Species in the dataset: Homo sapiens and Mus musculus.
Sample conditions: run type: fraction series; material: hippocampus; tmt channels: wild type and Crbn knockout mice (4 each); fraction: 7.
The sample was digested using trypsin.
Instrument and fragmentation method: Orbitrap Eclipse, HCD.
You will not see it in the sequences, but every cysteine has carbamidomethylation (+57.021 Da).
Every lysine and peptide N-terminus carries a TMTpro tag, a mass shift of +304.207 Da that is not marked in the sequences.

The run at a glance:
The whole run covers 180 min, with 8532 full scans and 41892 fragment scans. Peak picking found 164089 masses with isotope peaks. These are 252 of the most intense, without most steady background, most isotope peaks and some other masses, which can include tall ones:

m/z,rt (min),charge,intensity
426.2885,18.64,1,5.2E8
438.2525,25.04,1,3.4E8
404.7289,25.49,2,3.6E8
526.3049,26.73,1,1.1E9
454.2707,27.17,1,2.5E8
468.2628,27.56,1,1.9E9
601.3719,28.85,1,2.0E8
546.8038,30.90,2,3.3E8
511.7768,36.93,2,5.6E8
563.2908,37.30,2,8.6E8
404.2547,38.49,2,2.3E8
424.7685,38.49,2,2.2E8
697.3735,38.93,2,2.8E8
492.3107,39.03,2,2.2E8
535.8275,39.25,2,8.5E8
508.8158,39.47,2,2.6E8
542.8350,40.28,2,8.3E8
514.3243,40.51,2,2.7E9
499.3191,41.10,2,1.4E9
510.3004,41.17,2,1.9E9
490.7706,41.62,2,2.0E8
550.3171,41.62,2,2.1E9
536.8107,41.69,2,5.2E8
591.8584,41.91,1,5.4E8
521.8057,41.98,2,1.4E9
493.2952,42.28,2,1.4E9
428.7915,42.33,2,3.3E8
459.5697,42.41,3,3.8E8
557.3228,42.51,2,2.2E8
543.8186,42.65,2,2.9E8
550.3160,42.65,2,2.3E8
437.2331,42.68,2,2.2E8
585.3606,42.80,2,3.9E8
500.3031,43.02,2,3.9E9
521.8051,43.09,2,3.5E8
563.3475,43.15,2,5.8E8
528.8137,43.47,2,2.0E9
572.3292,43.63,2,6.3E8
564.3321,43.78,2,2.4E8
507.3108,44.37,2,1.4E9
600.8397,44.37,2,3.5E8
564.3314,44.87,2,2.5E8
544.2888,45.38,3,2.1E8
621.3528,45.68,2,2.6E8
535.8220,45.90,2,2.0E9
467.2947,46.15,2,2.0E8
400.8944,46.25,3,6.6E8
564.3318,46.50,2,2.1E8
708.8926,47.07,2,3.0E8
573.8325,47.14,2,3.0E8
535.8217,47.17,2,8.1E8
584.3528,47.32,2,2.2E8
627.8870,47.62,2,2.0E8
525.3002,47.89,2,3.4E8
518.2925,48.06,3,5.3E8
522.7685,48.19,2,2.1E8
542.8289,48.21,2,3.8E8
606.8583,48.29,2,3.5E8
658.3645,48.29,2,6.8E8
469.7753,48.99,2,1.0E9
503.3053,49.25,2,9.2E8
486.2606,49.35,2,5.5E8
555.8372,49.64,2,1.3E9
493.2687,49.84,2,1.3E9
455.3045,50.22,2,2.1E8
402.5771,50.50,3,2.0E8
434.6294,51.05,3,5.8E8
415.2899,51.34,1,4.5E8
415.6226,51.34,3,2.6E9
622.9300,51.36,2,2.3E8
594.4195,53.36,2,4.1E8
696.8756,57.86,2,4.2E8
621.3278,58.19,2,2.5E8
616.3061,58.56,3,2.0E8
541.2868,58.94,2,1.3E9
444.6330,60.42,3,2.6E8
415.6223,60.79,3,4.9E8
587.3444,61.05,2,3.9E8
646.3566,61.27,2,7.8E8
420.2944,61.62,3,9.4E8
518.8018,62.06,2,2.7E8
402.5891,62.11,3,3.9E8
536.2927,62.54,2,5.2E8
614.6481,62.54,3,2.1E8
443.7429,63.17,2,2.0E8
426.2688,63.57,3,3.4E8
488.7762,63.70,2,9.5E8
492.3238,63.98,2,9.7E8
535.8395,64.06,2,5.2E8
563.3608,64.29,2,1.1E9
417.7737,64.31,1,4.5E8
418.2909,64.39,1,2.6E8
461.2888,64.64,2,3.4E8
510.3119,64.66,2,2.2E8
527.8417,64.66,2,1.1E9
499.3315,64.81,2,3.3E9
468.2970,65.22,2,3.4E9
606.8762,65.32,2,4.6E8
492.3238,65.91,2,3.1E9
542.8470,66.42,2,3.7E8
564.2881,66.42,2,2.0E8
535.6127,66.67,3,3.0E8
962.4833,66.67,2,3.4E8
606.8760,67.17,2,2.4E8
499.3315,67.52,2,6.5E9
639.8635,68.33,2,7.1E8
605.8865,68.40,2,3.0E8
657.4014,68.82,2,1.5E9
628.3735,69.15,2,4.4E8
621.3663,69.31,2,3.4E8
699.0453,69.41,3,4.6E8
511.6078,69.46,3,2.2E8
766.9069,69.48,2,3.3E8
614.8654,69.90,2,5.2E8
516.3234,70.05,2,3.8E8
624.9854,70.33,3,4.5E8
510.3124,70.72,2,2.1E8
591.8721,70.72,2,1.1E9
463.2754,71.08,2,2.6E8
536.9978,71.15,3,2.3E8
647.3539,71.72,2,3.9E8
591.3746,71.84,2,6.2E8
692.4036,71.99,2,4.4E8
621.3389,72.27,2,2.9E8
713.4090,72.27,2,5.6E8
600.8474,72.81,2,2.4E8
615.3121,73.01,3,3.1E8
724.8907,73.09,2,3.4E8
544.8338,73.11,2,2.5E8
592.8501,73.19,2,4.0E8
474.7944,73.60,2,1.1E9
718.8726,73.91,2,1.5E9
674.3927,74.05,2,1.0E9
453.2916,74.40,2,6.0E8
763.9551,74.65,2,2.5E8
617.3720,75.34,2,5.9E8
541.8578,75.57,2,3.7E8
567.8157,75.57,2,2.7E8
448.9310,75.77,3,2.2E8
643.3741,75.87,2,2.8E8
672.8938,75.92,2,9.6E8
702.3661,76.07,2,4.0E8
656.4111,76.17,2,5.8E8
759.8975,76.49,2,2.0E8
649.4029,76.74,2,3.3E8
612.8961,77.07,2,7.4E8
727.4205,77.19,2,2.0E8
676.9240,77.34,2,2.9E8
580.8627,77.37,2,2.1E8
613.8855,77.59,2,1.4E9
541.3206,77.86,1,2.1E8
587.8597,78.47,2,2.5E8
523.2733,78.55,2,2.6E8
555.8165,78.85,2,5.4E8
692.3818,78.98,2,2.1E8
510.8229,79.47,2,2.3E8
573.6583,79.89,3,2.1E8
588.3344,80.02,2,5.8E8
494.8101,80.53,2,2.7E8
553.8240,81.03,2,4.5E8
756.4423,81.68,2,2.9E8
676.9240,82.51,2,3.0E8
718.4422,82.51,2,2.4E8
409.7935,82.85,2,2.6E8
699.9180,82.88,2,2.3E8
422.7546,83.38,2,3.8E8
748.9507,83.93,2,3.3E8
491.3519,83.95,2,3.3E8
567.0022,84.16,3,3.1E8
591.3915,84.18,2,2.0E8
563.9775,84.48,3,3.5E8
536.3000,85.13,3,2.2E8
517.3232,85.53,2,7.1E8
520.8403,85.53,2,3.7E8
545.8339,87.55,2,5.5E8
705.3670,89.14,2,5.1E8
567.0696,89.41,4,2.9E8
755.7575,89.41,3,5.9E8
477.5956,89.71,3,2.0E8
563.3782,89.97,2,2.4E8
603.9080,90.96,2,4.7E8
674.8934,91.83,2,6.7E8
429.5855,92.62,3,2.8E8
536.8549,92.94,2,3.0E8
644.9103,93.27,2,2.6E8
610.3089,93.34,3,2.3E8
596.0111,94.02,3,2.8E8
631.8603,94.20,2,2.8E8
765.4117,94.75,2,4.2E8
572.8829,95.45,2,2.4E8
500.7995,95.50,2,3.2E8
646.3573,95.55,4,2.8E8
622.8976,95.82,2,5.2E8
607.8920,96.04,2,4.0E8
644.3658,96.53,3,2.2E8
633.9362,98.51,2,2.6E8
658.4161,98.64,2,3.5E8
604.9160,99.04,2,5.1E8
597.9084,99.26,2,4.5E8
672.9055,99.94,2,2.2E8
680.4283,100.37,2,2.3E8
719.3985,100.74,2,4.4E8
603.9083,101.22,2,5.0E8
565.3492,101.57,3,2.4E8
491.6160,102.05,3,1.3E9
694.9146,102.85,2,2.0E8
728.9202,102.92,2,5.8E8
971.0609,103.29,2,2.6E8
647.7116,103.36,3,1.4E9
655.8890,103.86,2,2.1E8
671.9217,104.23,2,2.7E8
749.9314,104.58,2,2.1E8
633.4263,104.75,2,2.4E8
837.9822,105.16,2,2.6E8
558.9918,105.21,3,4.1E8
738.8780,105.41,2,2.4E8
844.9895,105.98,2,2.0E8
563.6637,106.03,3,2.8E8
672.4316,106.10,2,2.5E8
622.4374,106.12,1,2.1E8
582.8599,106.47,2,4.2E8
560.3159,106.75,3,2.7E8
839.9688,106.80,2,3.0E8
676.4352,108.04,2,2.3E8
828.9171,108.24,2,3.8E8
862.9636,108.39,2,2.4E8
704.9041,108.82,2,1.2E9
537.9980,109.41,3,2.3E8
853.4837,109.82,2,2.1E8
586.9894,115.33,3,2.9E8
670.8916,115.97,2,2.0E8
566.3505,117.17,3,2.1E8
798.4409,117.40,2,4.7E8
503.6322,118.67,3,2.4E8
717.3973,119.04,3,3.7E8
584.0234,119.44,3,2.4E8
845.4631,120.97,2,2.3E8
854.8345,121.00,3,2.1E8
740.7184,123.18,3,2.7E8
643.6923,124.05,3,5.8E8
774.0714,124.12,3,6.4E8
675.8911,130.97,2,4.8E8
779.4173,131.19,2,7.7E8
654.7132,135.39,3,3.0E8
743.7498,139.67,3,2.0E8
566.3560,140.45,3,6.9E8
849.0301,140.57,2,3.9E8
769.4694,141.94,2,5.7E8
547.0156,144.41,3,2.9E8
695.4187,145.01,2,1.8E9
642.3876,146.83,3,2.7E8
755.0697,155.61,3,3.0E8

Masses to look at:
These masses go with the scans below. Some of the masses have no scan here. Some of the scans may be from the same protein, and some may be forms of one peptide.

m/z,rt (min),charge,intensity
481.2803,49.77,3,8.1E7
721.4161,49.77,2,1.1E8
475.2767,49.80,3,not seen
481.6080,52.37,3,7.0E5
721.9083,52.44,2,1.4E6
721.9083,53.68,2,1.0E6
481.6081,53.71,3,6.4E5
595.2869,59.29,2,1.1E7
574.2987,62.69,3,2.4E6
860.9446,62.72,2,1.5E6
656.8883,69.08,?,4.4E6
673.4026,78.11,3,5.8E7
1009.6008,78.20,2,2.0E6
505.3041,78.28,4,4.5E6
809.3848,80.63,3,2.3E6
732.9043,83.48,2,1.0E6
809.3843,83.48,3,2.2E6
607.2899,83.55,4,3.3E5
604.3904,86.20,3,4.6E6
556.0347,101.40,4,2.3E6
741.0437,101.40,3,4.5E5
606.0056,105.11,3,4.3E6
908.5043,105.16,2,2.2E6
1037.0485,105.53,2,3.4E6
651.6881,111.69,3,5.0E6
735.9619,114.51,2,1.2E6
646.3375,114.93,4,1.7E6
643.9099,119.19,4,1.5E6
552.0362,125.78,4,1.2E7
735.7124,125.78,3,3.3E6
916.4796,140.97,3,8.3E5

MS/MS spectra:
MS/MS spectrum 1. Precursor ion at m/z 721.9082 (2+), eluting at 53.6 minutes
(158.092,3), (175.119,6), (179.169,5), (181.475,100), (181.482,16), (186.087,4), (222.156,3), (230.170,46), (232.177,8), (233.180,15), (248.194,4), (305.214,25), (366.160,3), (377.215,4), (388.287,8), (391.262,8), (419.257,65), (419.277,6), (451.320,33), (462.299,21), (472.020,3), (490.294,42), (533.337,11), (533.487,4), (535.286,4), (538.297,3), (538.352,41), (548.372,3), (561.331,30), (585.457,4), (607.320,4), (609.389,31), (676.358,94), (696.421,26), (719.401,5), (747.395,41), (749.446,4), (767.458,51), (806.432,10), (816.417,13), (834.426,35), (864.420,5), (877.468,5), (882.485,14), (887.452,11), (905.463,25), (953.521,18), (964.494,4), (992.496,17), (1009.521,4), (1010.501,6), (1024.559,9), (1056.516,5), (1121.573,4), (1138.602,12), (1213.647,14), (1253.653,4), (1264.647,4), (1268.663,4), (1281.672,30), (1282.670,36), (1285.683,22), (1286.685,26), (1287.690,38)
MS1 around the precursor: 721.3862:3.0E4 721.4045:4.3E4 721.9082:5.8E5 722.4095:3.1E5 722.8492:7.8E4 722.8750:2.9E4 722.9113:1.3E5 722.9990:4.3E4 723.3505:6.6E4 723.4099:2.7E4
Candidates:
1) NAAN(+0.98)ASASK, very high, 99%
From: Microtubule-associated protein 1B (Map1b, P14873)
Fragment matches:
ion	m/z
b4	676.358
b1	419.257
y5	767.458
b2	490.294
y2	538.352
b5	747.395
b6	834.426
y1	451.320
y3	609.389
b3	561.331
y4	696.421
cleaved tag	305.214
b7	905.463
a2	462.299
y7	953.521
b8	992.496
y6	882.485
b6-H2O	816.417
b7-H2O	887.452
a3	533.337
a6	806.432
y8	1024.559
a1	391.262
a5	719.401
a7	877.468
y5-H2O	749.446

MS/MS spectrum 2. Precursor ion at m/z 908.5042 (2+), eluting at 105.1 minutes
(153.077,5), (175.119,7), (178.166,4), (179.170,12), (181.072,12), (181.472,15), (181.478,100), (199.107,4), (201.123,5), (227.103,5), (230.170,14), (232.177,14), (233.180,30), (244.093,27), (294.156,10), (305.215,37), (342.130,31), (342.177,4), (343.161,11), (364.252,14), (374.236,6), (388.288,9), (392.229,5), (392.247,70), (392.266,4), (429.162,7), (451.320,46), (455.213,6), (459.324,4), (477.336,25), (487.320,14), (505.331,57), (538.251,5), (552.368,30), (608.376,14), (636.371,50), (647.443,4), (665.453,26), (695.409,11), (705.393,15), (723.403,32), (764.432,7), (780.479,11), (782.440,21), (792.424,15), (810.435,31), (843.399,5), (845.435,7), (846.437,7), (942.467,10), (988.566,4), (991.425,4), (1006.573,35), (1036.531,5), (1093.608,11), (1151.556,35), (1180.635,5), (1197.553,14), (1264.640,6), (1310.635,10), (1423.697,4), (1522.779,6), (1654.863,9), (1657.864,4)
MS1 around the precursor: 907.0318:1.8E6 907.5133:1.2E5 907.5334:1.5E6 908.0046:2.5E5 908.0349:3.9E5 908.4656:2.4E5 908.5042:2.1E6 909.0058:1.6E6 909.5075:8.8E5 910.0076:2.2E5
Candidates:
1) SLMSSPEDLTK, very high, 99%
From: Microtubule-associated protein 1B (Map1b, P14873)
Fragment matches:
ion	m/z
b1	392.247
b2	505.331
b3	636.371
y1	451.320
cleaved tag	305.215
b8	1151.556
y6	1006.573
b4	723.403
b5	810.435
int(PED)	342.130
y2	552.368
y3	665.453
a2	477.336
a5	782.440
b4-H2O	705.393
b5-H2O	792.424
a1	364.252
b2-H2O	487.320
a3	608.376
a4	695.409
y4	780.479
y7	1093.608
int(SPED)	429.162
b9	1264.640
int(PEDL)	455.213
b7	1036.531
int(PE)	227.103
y8	1180.635
int(PE-CO)	199.107
y6-H2O	988.566
y3-H2O	647.443

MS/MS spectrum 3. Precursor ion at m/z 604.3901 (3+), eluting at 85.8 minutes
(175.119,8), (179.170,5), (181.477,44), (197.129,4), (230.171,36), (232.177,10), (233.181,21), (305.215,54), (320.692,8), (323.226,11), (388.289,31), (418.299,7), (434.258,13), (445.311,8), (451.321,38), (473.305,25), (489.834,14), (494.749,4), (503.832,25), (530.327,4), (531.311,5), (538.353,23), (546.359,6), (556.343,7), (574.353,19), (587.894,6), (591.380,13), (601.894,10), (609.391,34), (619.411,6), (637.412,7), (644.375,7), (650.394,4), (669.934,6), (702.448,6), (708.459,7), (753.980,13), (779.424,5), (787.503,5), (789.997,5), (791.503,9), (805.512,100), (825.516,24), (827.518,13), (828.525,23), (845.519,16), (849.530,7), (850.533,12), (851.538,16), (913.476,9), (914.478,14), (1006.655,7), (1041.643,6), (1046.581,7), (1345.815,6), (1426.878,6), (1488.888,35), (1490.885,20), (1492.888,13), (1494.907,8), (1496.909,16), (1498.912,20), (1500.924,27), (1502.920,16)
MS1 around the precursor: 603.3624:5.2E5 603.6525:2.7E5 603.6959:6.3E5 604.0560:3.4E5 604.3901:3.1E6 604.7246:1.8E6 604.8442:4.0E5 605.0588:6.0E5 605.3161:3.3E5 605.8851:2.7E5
Candidates:
1) PATKPVASK, very high, 99%
From: Microtubule-associated protein 1B (Map1b, P14873)
Fragment matches:
ion	m/z
y5	805.512
cleaved tag	305.215
y1	451.321
y3	609.391
b4++	503.832
b2	473.305
y2	538.353
b3	574.353
y3-H2O	591.380
b6++	601.894
a2	445.311
b4	1006.655
b7++	637.412
y4	708.459
b3-H2O	556.343
y7++	669.934
int(ATKP)	702.448
a3	546.359
y6++	619.411
y5-H2O	787.503

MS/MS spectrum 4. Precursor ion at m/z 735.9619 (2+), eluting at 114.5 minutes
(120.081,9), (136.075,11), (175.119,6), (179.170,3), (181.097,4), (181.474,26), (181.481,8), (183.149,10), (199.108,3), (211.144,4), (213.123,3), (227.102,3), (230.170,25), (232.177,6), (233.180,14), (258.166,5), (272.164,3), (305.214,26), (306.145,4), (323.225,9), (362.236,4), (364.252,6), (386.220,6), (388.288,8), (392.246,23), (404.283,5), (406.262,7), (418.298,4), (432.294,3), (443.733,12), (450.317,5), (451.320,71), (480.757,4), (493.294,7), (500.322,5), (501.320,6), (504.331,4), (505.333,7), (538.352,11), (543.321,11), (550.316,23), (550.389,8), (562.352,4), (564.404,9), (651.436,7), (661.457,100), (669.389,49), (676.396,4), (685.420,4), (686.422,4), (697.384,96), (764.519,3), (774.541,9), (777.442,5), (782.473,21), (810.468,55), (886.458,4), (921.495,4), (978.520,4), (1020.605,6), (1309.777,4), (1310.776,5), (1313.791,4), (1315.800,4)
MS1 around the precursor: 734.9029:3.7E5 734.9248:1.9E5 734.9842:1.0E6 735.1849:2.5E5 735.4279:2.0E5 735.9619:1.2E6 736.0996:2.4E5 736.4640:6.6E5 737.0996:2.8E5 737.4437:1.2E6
Candidates:
1) STGFIPIK, very high, 99%
From: Microtubule-associated protein 1B (Map1b, P14873)
Fragment matches:
ion	m/z
y3	661.457
b4	697.384
y1	451.320
b5	810.468
a4	669.389
cleaved tag	305.214
b3	550.316
b1	392.246
a5	782.473
int(IP-CO)	183.149
y2	564.404
imm F	120.081
y4	774.541
b2	493.294
a1	364.252
b7	1020.605
int(TGF)	306.145
int(IP)	211.144

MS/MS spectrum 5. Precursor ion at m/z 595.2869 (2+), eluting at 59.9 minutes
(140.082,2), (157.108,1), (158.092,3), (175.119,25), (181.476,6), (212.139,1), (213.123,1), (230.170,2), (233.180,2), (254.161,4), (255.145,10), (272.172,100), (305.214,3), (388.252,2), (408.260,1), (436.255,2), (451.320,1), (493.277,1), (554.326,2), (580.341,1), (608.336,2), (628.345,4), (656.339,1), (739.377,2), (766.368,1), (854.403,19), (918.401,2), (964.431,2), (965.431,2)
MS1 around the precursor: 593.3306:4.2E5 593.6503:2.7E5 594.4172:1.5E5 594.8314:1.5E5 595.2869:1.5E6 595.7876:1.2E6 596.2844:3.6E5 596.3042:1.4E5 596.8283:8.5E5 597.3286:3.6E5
Candidates:
1) MGYM(+15.99)DPR, high, 95%
From: Splicing factor, proline- and glutamine-rich (Sfpq, Q8VIJ6)
Fragment matches:
ion	m/z
y2	272.172
y1	175.119
b5-CH4SO	854.403
y2-NH3	255.145
a3	628.345
y2-H2O	254.161
cleaved tag	305.214
y1-NH3	158.092
b1	436.255
b5	918.401
b4-CH4SO	739.377
b2	493.277
b3	656.339
y1-H2O	157.108
a1	408.260

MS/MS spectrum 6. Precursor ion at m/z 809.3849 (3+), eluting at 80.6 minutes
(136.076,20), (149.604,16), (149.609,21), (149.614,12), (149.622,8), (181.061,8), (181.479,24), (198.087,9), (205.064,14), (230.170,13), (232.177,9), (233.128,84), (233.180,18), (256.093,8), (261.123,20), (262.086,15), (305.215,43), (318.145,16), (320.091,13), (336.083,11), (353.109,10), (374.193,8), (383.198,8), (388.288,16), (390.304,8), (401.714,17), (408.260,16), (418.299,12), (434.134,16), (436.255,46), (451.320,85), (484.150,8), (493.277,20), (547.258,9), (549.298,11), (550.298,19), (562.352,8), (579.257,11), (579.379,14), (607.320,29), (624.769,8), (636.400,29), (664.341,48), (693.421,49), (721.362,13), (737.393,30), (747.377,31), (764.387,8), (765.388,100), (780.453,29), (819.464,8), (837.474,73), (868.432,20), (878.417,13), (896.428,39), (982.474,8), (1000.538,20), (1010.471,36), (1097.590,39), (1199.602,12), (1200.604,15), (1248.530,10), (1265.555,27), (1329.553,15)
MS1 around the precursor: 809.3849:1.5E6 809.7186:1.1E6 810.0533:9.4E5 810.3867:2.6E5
Candidates:
1) MGGGGTMNM(+15.99)GDPYGSGGQK, very high, 99%
From: Splicing factor, proline- and glutamine-rich (Sfpq, Q8VIJ6)
Fragment matches:
ion	m/z
b6	765.388
y1	451.320
int(PY-CO)	233.128
y6	837.474
y4	693.421
b5	664.341
b1	436.255
cleaved tag	305.215
b7	896.428
y8	1097.590
b8	1010.471
b6-H2O	747.377
a6	737.393
y5	780.453
b4	607.320
y3	636.400
b11-CH4SO	1265.555
b2	493.277
y7	1000.538
imm Y	136.076
int(PY)	261.123
a7	868.432
b3	550.298
int(NM(+15.99)GD)	434.134
a1	408.260
int(PYG)	318.145
b11	1329.553
int(NM(+15.99))	262.086
y2	579.379
int(M(+15.99)G)	205.064
b7-H2O	878.417
int(M(+15.99)GD)	320.091
y8++	549.298
y2-NH3	562.352
y6-H2O	819.464
a8	982.474

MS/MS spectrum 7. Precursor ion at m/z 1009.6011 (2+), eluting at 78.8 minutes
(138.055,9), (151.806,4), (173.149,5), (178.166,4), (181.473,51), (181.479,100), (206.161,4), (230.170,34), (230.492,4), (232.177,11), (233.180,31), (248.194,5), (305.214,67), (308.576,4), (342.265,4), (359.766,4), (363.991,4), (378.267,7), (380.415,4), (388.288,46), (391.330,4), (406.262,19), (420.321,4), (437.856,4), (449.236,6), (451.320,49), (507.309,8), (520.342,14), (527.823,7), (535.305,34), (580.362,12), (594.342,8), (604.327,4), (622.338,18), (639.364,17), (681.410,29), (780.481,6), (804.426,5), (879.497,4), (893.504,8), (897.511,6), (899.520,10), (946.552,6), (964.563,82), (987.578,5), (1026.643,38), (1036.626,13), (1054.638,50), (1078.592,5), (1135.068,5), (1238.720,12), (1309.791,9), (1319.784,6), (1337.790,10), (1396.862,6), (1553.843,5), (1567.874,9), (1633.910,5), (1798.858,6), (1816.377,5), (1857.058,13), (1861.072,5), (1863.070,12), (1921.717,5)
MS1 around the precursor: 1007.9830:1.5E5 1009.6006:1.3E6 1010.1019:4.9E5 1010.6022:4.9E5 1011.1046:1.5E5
Candidates:
1) TESKPSVTEK, very high, 99%
From: Microtubule-associated protein 1B (Map1b, P14873)
Fragment matches:
ion	m/z
y6	964.563
cleaved tag	305.214
b4	1054.638
y1	451.320
a4	1026.643
b2	535.305
y3	681.410
b1	406.262
b3	622.338
b4-H2O	1036.626
y2	580.362
b6	1238.720
b7	1337.790
a7	1309.791
b9	1567.874
a2	507.309
a3	594.342
a1	378.267
y6-H2O	946.552
b7-H2O	1319.784
y4	780.481
y7	1396.862
b3-H2O	604.327

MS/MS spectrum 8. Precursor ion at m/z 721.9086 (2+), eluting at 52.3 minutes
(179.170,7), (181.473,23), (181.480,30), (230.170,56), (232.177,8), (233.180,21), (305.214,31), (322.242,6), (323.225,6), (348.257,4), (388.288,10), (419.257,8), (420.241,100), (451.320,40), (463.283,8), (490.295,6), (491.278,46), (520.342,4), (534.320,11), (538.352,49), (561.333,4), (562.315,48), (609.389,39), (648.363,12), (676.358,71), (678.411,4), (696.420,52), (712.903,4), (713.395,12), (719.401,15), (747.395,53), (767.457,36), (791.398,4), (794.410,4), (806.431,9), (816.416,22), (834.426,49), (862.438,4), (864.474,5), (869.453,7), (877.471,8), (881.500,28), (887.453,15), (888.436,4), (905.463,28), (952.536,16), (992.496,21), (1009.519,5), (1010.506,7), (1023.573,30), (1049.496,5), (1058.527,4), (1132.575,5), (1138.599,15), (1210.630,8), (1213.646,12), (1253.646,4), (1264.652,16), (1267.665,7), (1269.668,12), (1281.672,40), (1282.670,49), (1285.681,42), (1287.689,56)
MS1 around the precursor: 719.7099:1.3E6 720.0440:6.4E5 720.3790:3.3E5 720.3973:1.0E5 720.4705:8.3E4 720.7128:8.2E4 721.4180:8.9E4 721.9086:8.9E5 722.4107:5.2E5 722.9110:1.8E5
The same precursor as scan 1. A modification may sit on another residue here, which would move the fragments between the two sites. Shared peaks include that scan's b6, b7, b8, y1, y2, y3, y4 and y5.
Candidates:
1) N(+0.98)AANASASK, very high, 99%
From: Microtubule-associated protein 1B (Map1b, P14873)
Fragment matches:
ion	m/z
b1	420.241
b4	676.358
b5	747.395
y4	696.420
b6	834.426
y2	538.352
b3	562.315
b2	491.278
y1	451.320
y3	609.389
y5	767.457
cleaved tag	305.214
y8	1023.573
y6	881.500
b7	905.463
b6-H2O	816.416
b8	992.496
y7	952.536
b7-H2O	887.453
a5	719.401
a4	648.363
precursor-NH3++	713.395
a3	534.320
a6	806.431
a7	877.471
a2	463.283
y6-NH3	864.474
precursor-H2O++	712.903
b7-NH3	888.436
y2-H2O	520.342
y4-H2O	678.411

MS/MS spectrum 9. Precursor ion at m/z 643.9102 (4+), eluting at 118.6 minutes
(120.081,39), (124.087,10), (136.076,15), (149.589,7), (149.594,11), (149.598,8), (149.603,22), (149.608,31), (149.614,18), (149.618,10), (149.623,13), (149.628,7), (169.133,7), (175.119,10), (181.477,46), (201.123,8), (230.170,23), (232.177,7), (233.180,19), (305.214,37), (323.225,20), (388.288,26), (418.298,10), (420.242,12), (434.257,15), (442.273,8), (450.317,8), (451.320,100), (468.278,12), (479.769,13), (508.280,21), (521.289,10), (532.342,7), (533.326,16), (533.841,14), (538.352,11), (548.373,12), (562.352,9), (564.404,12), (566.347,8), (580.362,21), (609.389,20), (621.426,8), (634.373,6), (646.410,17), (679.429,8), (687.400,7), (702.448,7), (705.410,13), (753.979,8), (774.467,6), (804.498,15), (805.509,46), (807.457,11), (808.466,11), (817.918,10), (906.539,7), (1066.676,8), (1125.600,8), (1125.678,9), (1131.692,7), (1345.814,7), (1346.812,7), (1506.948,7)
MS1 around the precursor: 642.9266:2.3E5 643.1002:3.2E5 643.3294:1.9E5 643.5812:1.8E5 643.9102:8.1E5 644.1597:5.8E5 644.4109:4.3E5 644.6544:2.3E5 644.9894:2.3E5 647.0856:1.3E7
Compared with scan 3, this peptide measures about 761.46 Da heavier. The peaks in common include scan 3's y1, y2, y3 and y5.
Candidates:
1) ESLKPATKPVASK, very high, 99%
From: Microtubule-associated protein 1B (Map1b, P14873)
Fragment matches:
ion	m/z
y1	451.320
y5	805.509
cleaved tag	305.214
y3	609.389
b1	434.257
b4++	533.841
y2	538.352
b2	521.289
b4	1066.676
y9++	753.979
y9	1506.948
int(KPAT)	702.448
b3	634.373

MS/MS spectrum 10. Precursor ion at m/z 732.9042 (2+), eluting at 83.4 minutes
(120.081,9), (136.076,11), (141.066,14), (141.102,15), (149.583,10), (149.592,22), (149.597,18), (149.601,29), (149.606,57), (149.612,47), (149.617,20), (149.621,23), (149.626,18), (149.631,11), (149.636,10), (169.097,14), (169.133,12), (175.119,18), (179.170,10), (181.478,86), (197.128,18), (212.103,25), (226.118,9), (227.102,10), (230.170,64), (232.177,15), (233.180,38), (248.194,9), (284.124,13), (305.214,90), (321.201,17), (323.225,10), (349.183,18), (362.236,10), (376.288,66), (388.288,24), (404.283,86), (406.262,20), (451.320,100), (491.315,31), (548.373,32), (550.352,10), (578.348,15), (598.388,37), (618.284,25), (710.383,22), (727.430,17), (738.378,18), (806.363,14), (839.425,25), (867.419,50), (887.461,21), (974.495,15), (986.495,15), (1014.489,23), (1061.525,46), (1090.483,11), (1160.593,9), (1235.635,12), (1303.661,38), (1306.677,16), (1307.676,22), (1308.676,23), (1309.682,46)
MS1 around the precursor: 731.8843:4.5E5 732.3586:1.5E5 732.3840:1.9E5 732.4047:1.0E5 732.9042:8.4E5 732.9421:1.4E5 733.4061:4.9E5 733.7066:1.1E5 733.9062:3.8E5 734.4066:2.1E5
Candidates:
1) VSSCEFK, very high, 99%
From: Microtubule-associated protein 1B (Map1b, P14873)
Fragment matches:
ion	m/z
y1	451.320
cleaved tag	305.214
b1	404.283
a1	376.288
b5	867.419
y6	1061.525
y2	598.388
b2	491.315
a5	839.425
b6	1014.489
a4	710.383
y4	887.461
b4	738.378
y3	727.430
b3	578.348
y5	974.495
a6	986.495
a3	550.352
imm F	120.081

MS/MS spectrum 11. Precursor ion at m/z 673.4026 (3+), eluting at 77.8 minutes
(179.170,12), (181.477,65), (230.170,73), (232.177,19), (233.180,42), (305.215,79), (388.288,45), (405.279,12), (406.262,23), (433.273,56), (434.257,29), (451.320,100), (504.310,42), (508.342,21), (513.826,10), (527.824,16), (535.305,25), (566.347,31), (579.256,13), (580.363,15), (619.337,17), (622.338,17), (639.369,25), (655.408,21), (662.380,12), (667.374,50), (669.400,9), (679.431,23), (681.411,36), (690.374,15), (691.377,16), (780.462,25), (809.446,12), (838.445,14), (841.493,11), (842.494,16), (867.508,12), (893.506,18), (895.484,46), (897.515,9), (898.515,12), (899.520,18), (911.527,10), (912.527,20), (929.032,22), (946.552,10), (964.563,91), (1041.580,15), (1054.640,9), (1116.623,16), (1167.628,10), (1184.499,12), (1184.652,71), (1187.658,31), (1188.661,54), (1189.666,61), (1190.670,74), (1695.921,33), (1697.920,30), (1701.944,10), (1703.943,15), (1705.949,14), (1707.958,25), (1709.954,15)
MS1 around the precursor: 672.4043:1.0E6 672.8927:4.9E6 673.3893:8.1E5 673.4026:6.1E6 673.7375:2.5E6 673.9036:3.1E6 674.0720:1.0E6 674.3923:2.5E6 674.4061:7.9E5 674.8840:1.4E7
Same neutral mass as scan 7, at another charge. Recurring here: that scan's b1, b2, b3, b4, y1, y2, y3 and y6.
Candidates:
1) TESKPSVTEK, very high, 99%
From: Microtubule-associated protein 1B (Map1b, P14873)
Fragment matches:
ion	m/z
y1	451.320
y6	964.563
cleaved tag	305.215
y3	681.411
y5++	434.257
b2	535.305
b1	406.262
b3	622.338
b4++	527.824
y2	580.363
y5	867.508
y6-H2O	946.552
b7++	669.400
b4	1054.640

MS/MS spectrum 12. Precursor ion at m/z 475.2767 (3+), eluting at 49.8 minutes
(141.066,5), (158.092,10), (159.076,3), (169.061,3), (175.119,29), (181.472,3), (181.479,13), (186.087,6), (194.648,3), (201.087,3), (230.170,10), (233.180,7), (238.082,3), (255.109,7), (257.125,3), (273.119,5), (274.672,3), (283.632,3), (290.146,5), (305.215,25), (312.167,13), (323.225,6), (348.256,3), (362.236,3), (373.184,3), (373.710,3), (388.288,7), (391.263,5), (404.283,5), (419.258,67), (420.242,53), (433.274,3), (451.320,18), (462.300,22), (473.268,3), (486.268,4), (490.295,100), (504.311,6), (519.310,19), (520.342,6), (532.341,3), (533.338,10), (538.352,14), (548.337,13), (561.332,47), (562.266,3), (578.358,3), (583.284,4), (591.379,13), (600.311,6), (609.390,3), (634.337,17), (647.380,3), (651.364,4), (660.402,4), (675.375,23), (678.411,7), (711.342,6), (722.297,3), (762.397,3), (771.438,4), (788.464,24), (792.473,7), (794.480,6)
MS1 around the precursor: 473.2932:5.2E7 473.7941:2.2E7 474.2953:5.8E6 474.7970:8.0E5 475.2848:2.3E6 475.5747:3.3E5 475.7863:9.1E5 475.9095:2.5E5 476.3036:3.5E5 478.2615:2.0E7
Candidates: no peptide assigned

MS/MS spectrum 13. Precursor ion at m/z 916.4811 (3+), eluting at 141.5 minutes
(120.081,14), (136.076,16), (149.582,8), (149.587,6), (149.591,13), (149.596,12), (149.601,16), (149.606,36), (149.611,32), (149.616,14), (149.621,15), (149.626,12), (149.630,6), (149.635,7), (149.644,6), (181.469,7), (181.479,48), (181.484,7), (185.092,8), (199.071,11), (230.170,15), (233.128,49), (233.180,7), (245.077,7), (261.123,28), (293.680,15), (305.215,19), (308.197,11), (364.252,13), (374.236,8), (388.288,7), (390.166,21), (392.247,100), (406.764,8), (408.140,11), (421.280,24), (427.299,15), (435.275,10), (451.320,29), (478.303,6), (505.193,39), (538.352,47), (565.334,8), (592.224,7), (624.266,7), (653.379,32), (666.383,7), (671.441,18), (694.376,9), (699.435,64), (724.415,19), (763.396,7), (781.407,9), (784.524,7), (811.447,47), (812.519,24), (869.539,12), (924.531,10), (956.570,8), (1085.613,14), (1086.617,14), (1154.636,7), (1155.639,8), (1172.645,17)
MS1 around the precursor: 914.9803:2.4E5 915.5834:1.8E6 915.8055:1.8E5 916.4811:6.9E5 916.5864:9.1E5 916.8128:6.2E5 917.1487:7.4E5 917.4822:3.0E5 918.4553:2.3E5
Candidates:
1) SPPLLGSESPYEDFLSADSK, very high, 99%
From: Microtubule-associated protein 1B (Map1b, P14873)
Fragment matches:
ion	m/z
b1	392.247
b4	699.435
int(PY-CO)	233.128
y2	538.352
y5	811.447
int(PYED)	505.193
y3	653.379
y1	451.320
int(PY)	261.123
int(PPLL)	421.280
b5	812.519
int(PYE)	390.166
cleaved tag	305.215
y4	724.415
a4	671.441
b9	1172.645
imm Y	136.076
b8 iso1	1086.617
imm F	120.081
b8	1085.613
a1	364.252
b6	869.539
int(YED)	408.140
int(PPL)	308.197
y6	924.531
b9-H2O iso1	1155.639
int(SP)	185.092
b7	956.570
int(PPLLGS)	565.334
int(ED)	245.077
b9-H2O	1154.636
a5	784.524
int(PPLLG)	478.303

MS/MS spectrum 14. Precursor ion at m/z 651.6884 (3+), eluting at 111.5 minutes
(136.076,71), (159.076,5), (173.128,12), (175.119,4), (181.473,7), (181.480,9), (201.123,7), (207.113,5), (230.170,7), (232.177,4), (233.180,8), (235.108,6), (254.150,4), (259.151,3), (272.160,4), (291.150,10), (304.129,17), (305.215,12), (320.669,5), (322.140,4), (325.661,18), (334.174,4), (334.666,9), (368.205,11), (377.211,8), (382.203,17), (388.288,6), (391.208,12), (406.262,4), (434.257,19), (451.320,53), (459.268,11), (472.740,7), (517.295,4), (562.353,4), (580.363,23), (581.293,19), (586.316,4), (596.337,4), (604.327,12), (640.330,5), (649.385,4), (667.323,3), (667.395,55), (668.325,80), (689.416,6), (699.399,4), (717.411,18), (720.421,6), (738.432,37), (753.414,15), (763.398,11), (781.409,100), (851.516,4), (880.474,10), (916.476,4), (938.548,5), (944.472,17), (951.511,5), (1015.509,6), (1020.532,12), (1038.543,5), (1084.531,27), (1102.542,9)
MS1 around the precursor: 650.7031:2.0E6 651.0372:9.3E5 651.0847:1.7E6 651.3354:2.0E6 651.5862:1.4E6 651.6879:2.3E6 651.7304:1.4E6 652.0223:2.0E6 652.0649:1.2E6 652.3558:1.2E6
Candidates:
1) EM(+15.99)SLYASLASEK, very high, 99%
From: Microtubule-associated protein 1B (Map1b, P14873)
Fragment matches:
ion	m/z
b4	781.409
b3	668.325
imm Y	136.076
y3	667.395
y1	451.320
y4	738.432
b7-H2O	1084.531
y2	580.363
b2	581.293
b1	434.257
b4-CH4SO	717.411
int(YAS-H2O)	304.129
b5	944.472
a4	753.414
b3-CH4SO	604.327
cleaved tag	305.215
int(SL-CO)	173.128
b4-H2O	763.398
b5-CH4SO	880.474
b7	1102.542
int(SL)	201.123
b6	1015.509
y4-H2O	720.421
int(YA)	235.108
int(AS)	159.076
b6-CH4SO	951.511
int(YA-CO)	207.113
y6	938.548
a3	640.330
b7-CH4SO	1038.543
b2-CH4SO	517.295
int(ASL-H2O)	254.150
y2-H2O	562.353
a1	406.262
int(YAS)	322.140
y5	851.516
a5	916.476
int(ASL)	272.160
y3-H2O	649.385

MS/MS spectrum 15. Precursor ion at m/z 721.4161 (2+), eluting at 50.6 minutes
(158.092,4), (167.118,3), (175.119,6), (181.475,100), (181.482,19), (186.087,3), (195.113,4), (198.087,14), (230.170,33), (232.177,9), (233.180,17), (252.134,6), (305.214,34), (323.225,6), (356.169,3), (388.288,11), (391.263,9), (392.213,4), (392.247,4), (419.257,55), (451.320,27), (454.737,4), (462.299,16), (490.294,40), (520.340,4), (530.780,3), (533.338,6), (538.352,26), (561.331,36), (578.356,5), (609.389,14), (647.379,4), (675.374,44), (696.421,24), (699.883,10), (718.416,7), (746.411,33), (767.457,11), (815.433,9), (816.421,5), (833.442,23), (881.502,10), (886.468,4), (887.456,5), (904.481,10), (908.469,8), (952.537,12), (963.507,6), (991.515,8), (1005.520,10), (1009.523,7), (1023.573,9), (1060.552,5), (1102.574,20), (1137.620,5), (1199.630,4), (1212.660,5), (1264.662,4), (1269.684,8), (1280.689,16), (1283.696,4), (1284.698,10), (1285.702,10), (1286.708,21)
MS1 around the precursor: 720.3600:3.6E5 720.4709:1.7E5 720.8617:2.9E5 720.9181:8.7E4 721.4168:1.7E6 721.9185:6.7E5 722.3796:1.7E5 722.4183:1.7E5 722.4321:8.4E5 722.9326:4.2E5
Compared with scan 1, the neutral mass is about 0.98 Da lighter. The peaks in common include scan 1's b1, b2, b3, y1, y2, y3, y4 and y5. Moved by the same mass: scan 1's b4 to 675.374, b5 to 746.411, b6 to 833.442, b7 to 904.481, b8 to 991.515.
Candidates:
1) NAANASASK, very high, 99%
From: Microtubule-associated protein 1B (Map1b, P14873)
Fragment matches:
ion	m/z
b1	419.257
b4	675.374
b2	490.294
b3	561.331
cleaved tag	305.214
b5	746.411
y1	451.320
y2	538.352
y4	696.421
b6	833.442
a2	462.299
y3	609.389
y7	952.537
y5	767.457
y6	881.502
b7	904.481
a1	391.263
b6-H2O	815.433
y8	1023.573
b8	991.515
a5	718.416
a3	533.338
b7-NH3	887.456
b6-NH3	816.421
a4	647.379
int(AN-CO)	158.092
y2-H2O	520.340
b7-H2O	886.468
int(AN)	186.087

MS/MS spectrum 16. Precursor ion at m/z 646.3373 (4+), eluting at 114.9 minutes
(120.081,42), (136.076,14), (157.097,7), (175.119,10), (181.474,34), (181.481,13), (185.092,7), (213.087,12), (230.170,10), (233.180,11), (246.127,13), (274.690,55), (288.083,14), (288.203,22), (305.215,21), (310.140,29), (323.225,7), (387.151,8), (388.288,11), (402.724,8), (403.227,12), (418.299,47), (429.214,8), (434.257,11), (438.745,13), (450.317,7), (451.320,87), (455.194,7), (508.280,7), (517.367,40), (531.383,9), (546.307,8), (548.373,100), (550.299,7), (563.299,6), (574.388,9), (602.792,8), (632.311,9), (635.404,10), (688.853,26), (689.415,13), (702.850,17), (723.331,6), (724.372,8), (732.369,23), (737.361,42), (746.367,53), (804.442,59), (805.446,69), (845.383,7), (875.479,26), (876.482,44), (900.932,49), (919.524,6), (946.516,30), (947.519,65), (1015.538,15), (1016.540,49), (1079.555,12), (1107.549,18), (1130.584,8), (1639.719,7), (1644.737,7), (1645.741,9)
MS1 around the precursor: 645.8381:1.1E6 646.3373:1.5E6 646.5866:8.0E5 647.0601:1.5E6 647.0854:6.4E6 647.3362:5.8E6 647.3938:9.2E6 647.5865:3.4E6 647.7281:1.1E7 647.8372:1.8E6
Candidates:
1) EECPRPMSISPPDFSPK, very high, 99%
From: Microtubule-associated protein 1B (Map1b, P14873)
Fragment matches:
ion	m/z
y2	548.373
y1	451.320
y2++	274.690
b10++	746.367
b13++	900.932
imm F	120.081
b10-H2O++	737.361
int(PPD)	310.140
cleaved tag	305.215
b9++	702.850
b1	434.257
y3	635.404
y7++	546.307
int(PMSI)	429.214
b7++	602.792
b2	563.299
b3	723.331

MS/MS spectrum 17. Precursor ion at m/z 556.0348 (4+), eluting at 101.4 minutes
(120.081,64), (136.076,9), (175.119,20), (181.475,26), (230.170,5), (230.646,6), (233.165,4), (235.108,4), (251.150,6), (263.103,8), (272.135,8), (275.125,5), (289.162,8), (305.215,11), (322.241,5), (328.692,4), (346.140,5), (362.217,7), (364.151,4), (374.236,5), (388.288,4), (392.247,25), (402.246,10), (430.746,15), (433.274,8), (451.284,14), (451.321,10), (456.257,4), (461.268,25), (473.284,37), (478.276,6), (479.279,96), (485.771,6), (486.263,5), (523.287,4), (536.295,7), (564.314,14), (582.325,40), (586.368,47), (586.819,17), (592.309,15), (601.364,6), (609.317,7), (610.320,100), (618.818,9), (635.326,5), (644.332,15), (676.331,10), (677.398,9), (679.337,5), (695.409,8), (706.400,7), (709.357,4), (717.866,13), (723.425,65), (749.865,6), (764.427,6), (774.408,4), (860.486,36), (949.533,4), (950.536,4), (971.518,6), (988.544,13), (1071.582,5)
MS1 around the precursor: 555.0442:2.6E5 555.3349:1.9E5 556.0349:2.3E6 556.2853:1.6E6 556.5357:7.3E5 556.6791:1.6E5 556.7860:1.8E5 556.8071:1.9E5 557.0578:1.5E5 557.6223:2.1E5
Candidates:
1) SSMLFDTM(+15.99)QHHLALNR, very high, 99%
From: Microtubule-associated protein 1B (Map1b, P14873)
Fragment matches:
ion	m/z
b3	610.320
b2	479.279
y6	723.425
imm F	120.081
y5	586.368
a3	582.325
y4	473.284
y7	860.486
b2-H2O	461.268
b1	392.247
y1	175.119
y10-CH4SO++	586.819
b3-H2O	592.309
y11-CH4SO++	644.332
y7++	430.746
a2	451.284
y8	988.544
cleaved tag	305.215
y3	402.246
y11++	676.331
y10++	618.818
int(FD)	263.103
y2-NH3	272.135
y2	289.162
y6-NH3	706.400
y6++	362.217
int(HL)	251.150
y8-NH3	971.518
y9-CH4SO	1071.582
y8-NH3++	486.263
int(HH)	275.125
int(FDT-H2O)	346.140
int(FDT)	364.151
int(FD-CO)	235.108
y4-NH3	456.257

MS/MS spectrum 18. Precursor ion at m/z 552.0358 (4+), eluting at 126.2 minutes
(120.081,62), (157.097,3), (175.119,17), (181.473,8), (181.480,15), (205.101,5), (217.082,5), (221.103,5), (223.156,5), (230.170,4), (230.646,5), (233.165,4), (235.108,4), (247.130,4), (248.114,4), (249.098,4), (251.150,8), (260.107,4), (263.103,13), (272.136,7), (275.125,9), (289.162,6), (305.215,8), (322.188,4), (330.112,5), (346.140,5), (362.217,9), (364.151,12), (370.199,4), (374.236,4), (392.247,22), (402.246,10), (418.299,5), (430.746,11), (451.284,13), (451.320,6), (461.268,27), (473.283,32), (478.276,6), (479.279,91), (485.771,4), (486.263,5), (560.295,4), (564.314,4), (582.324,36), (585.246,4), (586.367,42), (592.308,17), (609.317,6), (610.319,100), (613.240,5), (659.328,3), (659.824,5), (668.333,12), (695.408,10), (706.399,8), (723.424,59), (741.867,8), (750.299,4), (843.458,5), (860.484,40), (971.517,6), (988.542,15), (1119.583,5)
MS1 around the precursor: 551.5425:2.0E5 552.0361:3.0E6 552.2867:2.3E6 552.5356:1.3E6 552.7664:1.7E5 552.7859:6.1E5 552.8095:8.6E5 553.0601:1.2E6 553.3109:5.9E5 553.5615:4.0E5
Against scan 17, the neutral mass is about 16.00 Da lighter. Recurring here: that scan's y3, y4, y5, y6, y6++, y7, y7++ and y8. Shifted by that mass, divided by the ion's charge: that scan's y11++ to 668.333.
Candidates:
1) SSMLFDTMQHHLALNR, very high, 99%
From: Microtubule-associated protein 1B (Map1b, P14873)
Fragment matches:
ion	m/z
b3	610.319
b2	479.279
imm F	120.081
y6	723.424
y5	586.367
y7	860.484
a3	582.324
y4	473.283
b2-H2O	461.268
b1	392.247
y1	175.119
b3-H2O	592.308
y8	988.542
int(FD)	263.103
a2	451.284
y11++	668.333
int(FDT)	364.151
y7++	430.746
y3	402.246
y6++	362.217
int(HH)	275.125
y6-NH3	706.399
int(HL)	251.150
cleaved tag	305.215
y2-NH3	272.136
y2	289.162
y8-NH3	971.517
int(HL-CO)	223.156
y7-NH3	843.458
int(FDT-H2O)	346.140
int(DT)	217.082
y8-NH3++	486.263
y9	1119.583
y11-NH3++	659.824
int(FD-CO)	235.108
y9++	560.295
int(MQ)	260.107
int(HLA)	322.188
int(HH-CO)	247.130
y11-H2O++	659.328

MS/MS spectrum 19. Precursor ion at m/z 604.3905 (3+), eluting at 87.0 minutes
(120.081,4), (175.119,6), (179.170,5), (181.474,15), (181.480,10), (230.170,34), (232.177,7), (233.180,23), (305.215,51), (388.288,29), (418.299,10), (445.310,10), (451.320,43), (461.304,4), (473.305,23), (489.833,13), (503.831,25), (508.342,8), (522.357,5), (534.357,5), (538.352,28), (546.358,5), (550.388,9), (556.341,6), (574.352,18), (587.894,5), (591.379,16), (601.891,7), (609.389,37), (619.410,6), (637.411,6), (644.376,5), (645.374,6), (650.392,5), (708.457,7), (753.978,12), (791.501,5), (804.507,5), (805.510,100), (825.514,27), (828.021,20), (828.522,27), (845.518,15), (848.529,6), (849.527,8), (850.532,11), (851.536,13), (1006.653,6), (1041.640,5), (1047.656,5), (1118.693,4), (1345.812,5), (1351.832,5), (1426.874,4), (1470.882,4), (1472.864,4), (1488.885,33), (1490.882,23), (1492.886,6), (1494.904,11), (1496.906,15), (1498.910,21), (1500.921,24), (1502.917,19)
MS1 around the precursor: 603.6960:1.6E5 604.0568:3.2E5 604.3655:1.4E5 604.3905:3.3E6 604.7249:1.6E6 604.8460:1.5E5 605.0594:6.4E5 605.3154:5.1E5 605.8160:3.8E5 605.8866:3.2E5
The same precursor as scan 3. Shared peaks include scan 3's b6++, b7++, y1, y2, y3, y4, y5 and y6++.
Candidates:
1) PATKPVASK, very high, 99%
From: Microtubule-associated protein 1B (Map1b, P14873)
Fragment matches:
ion	m/z
y5	805.510
cleaved tag	305.215
y1	451.320
y3	609.389
y2	538.352
b4++	503.831
b2	473.305
b3	574.352
y3-H2O	591.379
a2	445.310
b6++	601.891
y4	708.457
y6++	619.410
b3-H2O	556.341
b7++	637.411
b4	1006.653
a3	546.358

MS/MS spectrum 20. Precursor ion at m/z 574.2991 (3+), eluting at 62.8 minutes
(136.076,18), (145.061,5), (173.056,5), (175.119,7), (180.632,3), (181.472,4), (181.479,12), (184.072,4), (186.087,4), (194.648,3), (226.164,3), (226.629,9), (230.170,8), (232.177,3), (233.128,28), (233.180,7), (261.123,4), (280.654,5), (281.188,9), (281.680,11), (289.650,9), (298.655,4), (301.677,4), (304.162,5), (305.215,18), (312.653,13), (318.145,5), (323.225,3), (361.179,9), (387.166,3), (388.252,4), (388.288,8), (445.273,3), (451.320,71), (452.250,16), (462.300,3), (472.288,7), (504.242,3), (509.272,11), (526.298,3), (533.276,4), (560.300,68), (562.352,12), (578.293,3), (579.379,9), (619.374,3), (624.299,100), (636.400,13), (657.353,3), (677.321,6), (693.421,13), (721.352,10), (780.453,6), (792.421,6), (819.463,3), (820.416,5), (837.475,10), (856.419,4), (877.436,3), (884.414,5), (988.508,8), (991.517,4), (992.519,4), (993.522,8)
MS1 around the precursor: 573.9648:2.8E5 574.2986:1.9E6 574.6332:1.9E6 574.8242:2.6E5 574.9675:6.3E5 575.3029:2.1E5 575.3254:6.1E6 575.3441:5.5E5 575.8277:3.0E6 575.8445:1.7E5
Against scan 6, this peptide measures about 705.26 Da lighter. Recurring here: scan 6's y1, y2, y3, y4, y5 and y6. Shifted by that mass: scan 6's b11 to 624.299 (b3 here).
Candidates:
1) M(+15.99)GDPYGSGGQK, very high, 99%
From: Splicing factor, proline- and glutamine-rich (Sfpq, Q8VIJ6)
Fragment matches:
ion	m/z
b3	624.299
y1	451.320
b3-CH4SO	560.300
int(PY-CO)	233.128
cleaved tag	305.215
imm Y	136.076
b1	452.250
y3	636.400
y4	693.421
y2-NH3	562.352
y2-NH3++	281.680
b2	509.272
y6	837.475
b4	721.352
y2	579.379
y5	780.453
int(GS)	145.061
int(PYG)	318.145
int(GD)	173.056
b5-CH4SO	820.416
b5	884.414
int(PY)	261.123
int(GQ)	186.087
a5	856.419
b2-CH4SO	445.273
b6-CH4SO	877.436
y3-NH3	619.374
y1++	226.164
b4-CH4SO	657.353
y6-H2O	819.463

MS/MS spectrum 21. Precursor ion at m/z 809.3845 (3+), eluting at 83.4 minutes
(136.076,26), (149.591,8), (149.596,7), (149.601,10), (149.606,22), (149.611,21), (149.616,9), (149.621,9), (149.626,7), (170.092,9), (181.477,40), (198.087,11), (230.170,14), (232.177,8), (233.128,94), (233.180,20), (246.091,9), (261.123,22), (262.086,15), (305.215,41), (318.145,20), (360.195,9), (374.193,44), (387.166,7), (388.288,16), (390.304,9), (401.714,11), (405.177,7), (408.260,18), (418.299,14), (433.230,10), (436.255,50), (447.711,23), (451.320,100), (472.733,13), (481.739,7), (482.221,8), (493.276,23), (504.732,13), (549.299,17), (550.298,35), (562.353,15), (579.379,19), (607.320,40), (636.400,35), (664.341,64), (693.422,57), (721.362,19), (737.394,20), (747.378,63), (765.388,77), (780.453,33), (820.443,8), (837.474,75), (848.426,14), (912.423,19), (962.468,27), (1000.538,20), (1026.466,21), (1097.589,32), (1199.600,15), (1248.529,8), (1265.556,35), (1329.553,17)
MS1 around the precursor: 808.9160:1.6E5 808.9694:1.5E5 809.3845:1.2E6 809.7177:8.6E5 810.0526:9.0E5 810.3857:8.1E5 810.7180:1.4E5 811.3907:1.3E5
The same precursor as scan 6, but 3 min later. A modification may sit on another residue here, which would move the fragments between the two sites. Shared peaks include scan 6's y2, y3, y4, y5, y6, y7, y8 and y8++.
Candidates:
1) MGGGGTM(+15.99)NMGDPYGSGGQK, very high, 99%
From: Splicing factor, proline- and glutamine-rich (Sfpq, Q8VIJ6)
Fragment matches:
ion	m/z
y1	451.320
int(PY-CO)	233.128
b6	765.388
y6	837.474
b5	664.341
b6-H2O	747.378
y4	693.422
b1	436.255
cleaved tag	305.215
b4	607.320
b11-CH4SO	1265.556
b3	550.298
y3	636.400
y5	780.453
y8	1097.589
b8-CH4SO	962.468
imm Y	136.076
b2	493.276
int(PY)	261.123
b8	1026.466
a6	737.394
y7	1000.538
int(PYG)	318.145
y2	579.379
b7	912.423
a1	408.260
b11	1329.553
y8++	549.299
y2-NH3	562.353
int(M(+15.99)N)	262.086
b7-CH4SO	848.426
int(NM)	246.091
y6-NH3	820.443
int(PYGS)	405.177

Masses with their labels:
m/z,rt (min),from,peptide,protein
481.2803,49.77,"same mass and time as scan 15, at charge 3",NAANASASK,Map1b
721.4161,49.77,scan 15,NAANASASK,Map1b
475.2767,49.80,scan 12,not assigned,-
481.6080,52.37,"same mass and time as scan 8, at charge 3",N(+0.98)AANASASK,Map1b
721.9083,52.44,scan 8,N(+0.98)AANASASK,Map1b
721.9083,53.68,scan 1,NAAN(+0.98)ASASK,Map1b
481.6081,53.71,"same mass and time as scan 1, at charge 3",NAAN(+0.98)ASASK,Map1b
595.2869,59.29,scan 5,MGYM(+15.99)DPR,Sfpq
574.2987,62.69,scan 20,M(+15.99)GDPYGSGGQK,Sfpq
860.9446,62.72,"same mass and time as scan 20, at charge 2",M(+15.99)GDPYGSGGQK,Sfpq
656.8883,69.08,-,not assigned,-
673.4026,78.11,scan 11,TESKPSVTEK,Map1b
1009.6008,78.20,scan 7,TESKPSVTEK,Map1b
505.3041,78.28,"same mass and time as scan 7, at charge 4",TESKPSVTEK,Map1b
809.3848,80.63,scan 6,MGGGGTMNM(+15.99)GDPYGSGGQK,Sfpq
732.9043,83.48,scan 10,VSSCEFK,Map1b
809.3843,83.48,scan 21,MGGGGTM(+15.99)NMGDPYGSGGQK,Sfpq
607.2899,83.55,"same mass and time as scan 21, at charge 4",MGGGGTM(+15.99)NMGDPYGSGGQK,Sfpq
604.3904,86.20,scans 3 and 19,PATKPVASK,Map1b
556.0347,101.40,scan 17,SSMLFDTM(+15.99)QHHLALNR,Map1b
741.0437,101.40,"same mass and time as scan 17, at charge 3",SSMLFDTM(+15.99)QHHLALNR,Map1b
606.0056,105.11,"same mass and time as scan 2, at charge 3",SLMSSPEDLTK,Map1b
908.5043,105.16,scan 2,SLMSSPEDLTK,Map1b
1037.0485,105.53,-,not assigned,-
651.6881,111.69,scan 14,EM(+15.99)SLYASLASEK,Map1b
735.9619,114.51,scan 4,STGFIPIK,Map1b
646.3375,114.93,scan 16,EECPRPMSISPPDFSPK,Map1b
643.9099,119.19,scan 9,ESLKPATKPVASK,Map1b
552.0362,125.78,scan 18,SSMLFDTMQHHLALNR,Map1b
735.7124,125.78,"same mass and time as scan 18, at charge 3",SSMLFDTMQHHLALNR,Map1b
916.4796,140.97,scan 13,SPPLLGSESPYEDFLSADSK,Map1b

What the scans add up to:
- Scans 1, 2, 3, 4, 7, 8, 9, 10, 11, 13, 14, 15, 16, 17, 18 and 19: 11 peptides of Microtubule-associated protein 1B (Map1b, P14873). These scans cover residues 543-555, 596-605, 825-835, 1395-1414, 1457-1464, 1607-1623, 1754-1765, 1830-1845, 2081-2087 and 2318-2326 of its 2464 residues.
- Scans 5, 6, 20 and 21: 3 peptides of Splicing factor, proline- and glutamine-rich (Sfpq, Q8VIJ6). These scans cover residues 592-598 and 604-622 of its 699 residues.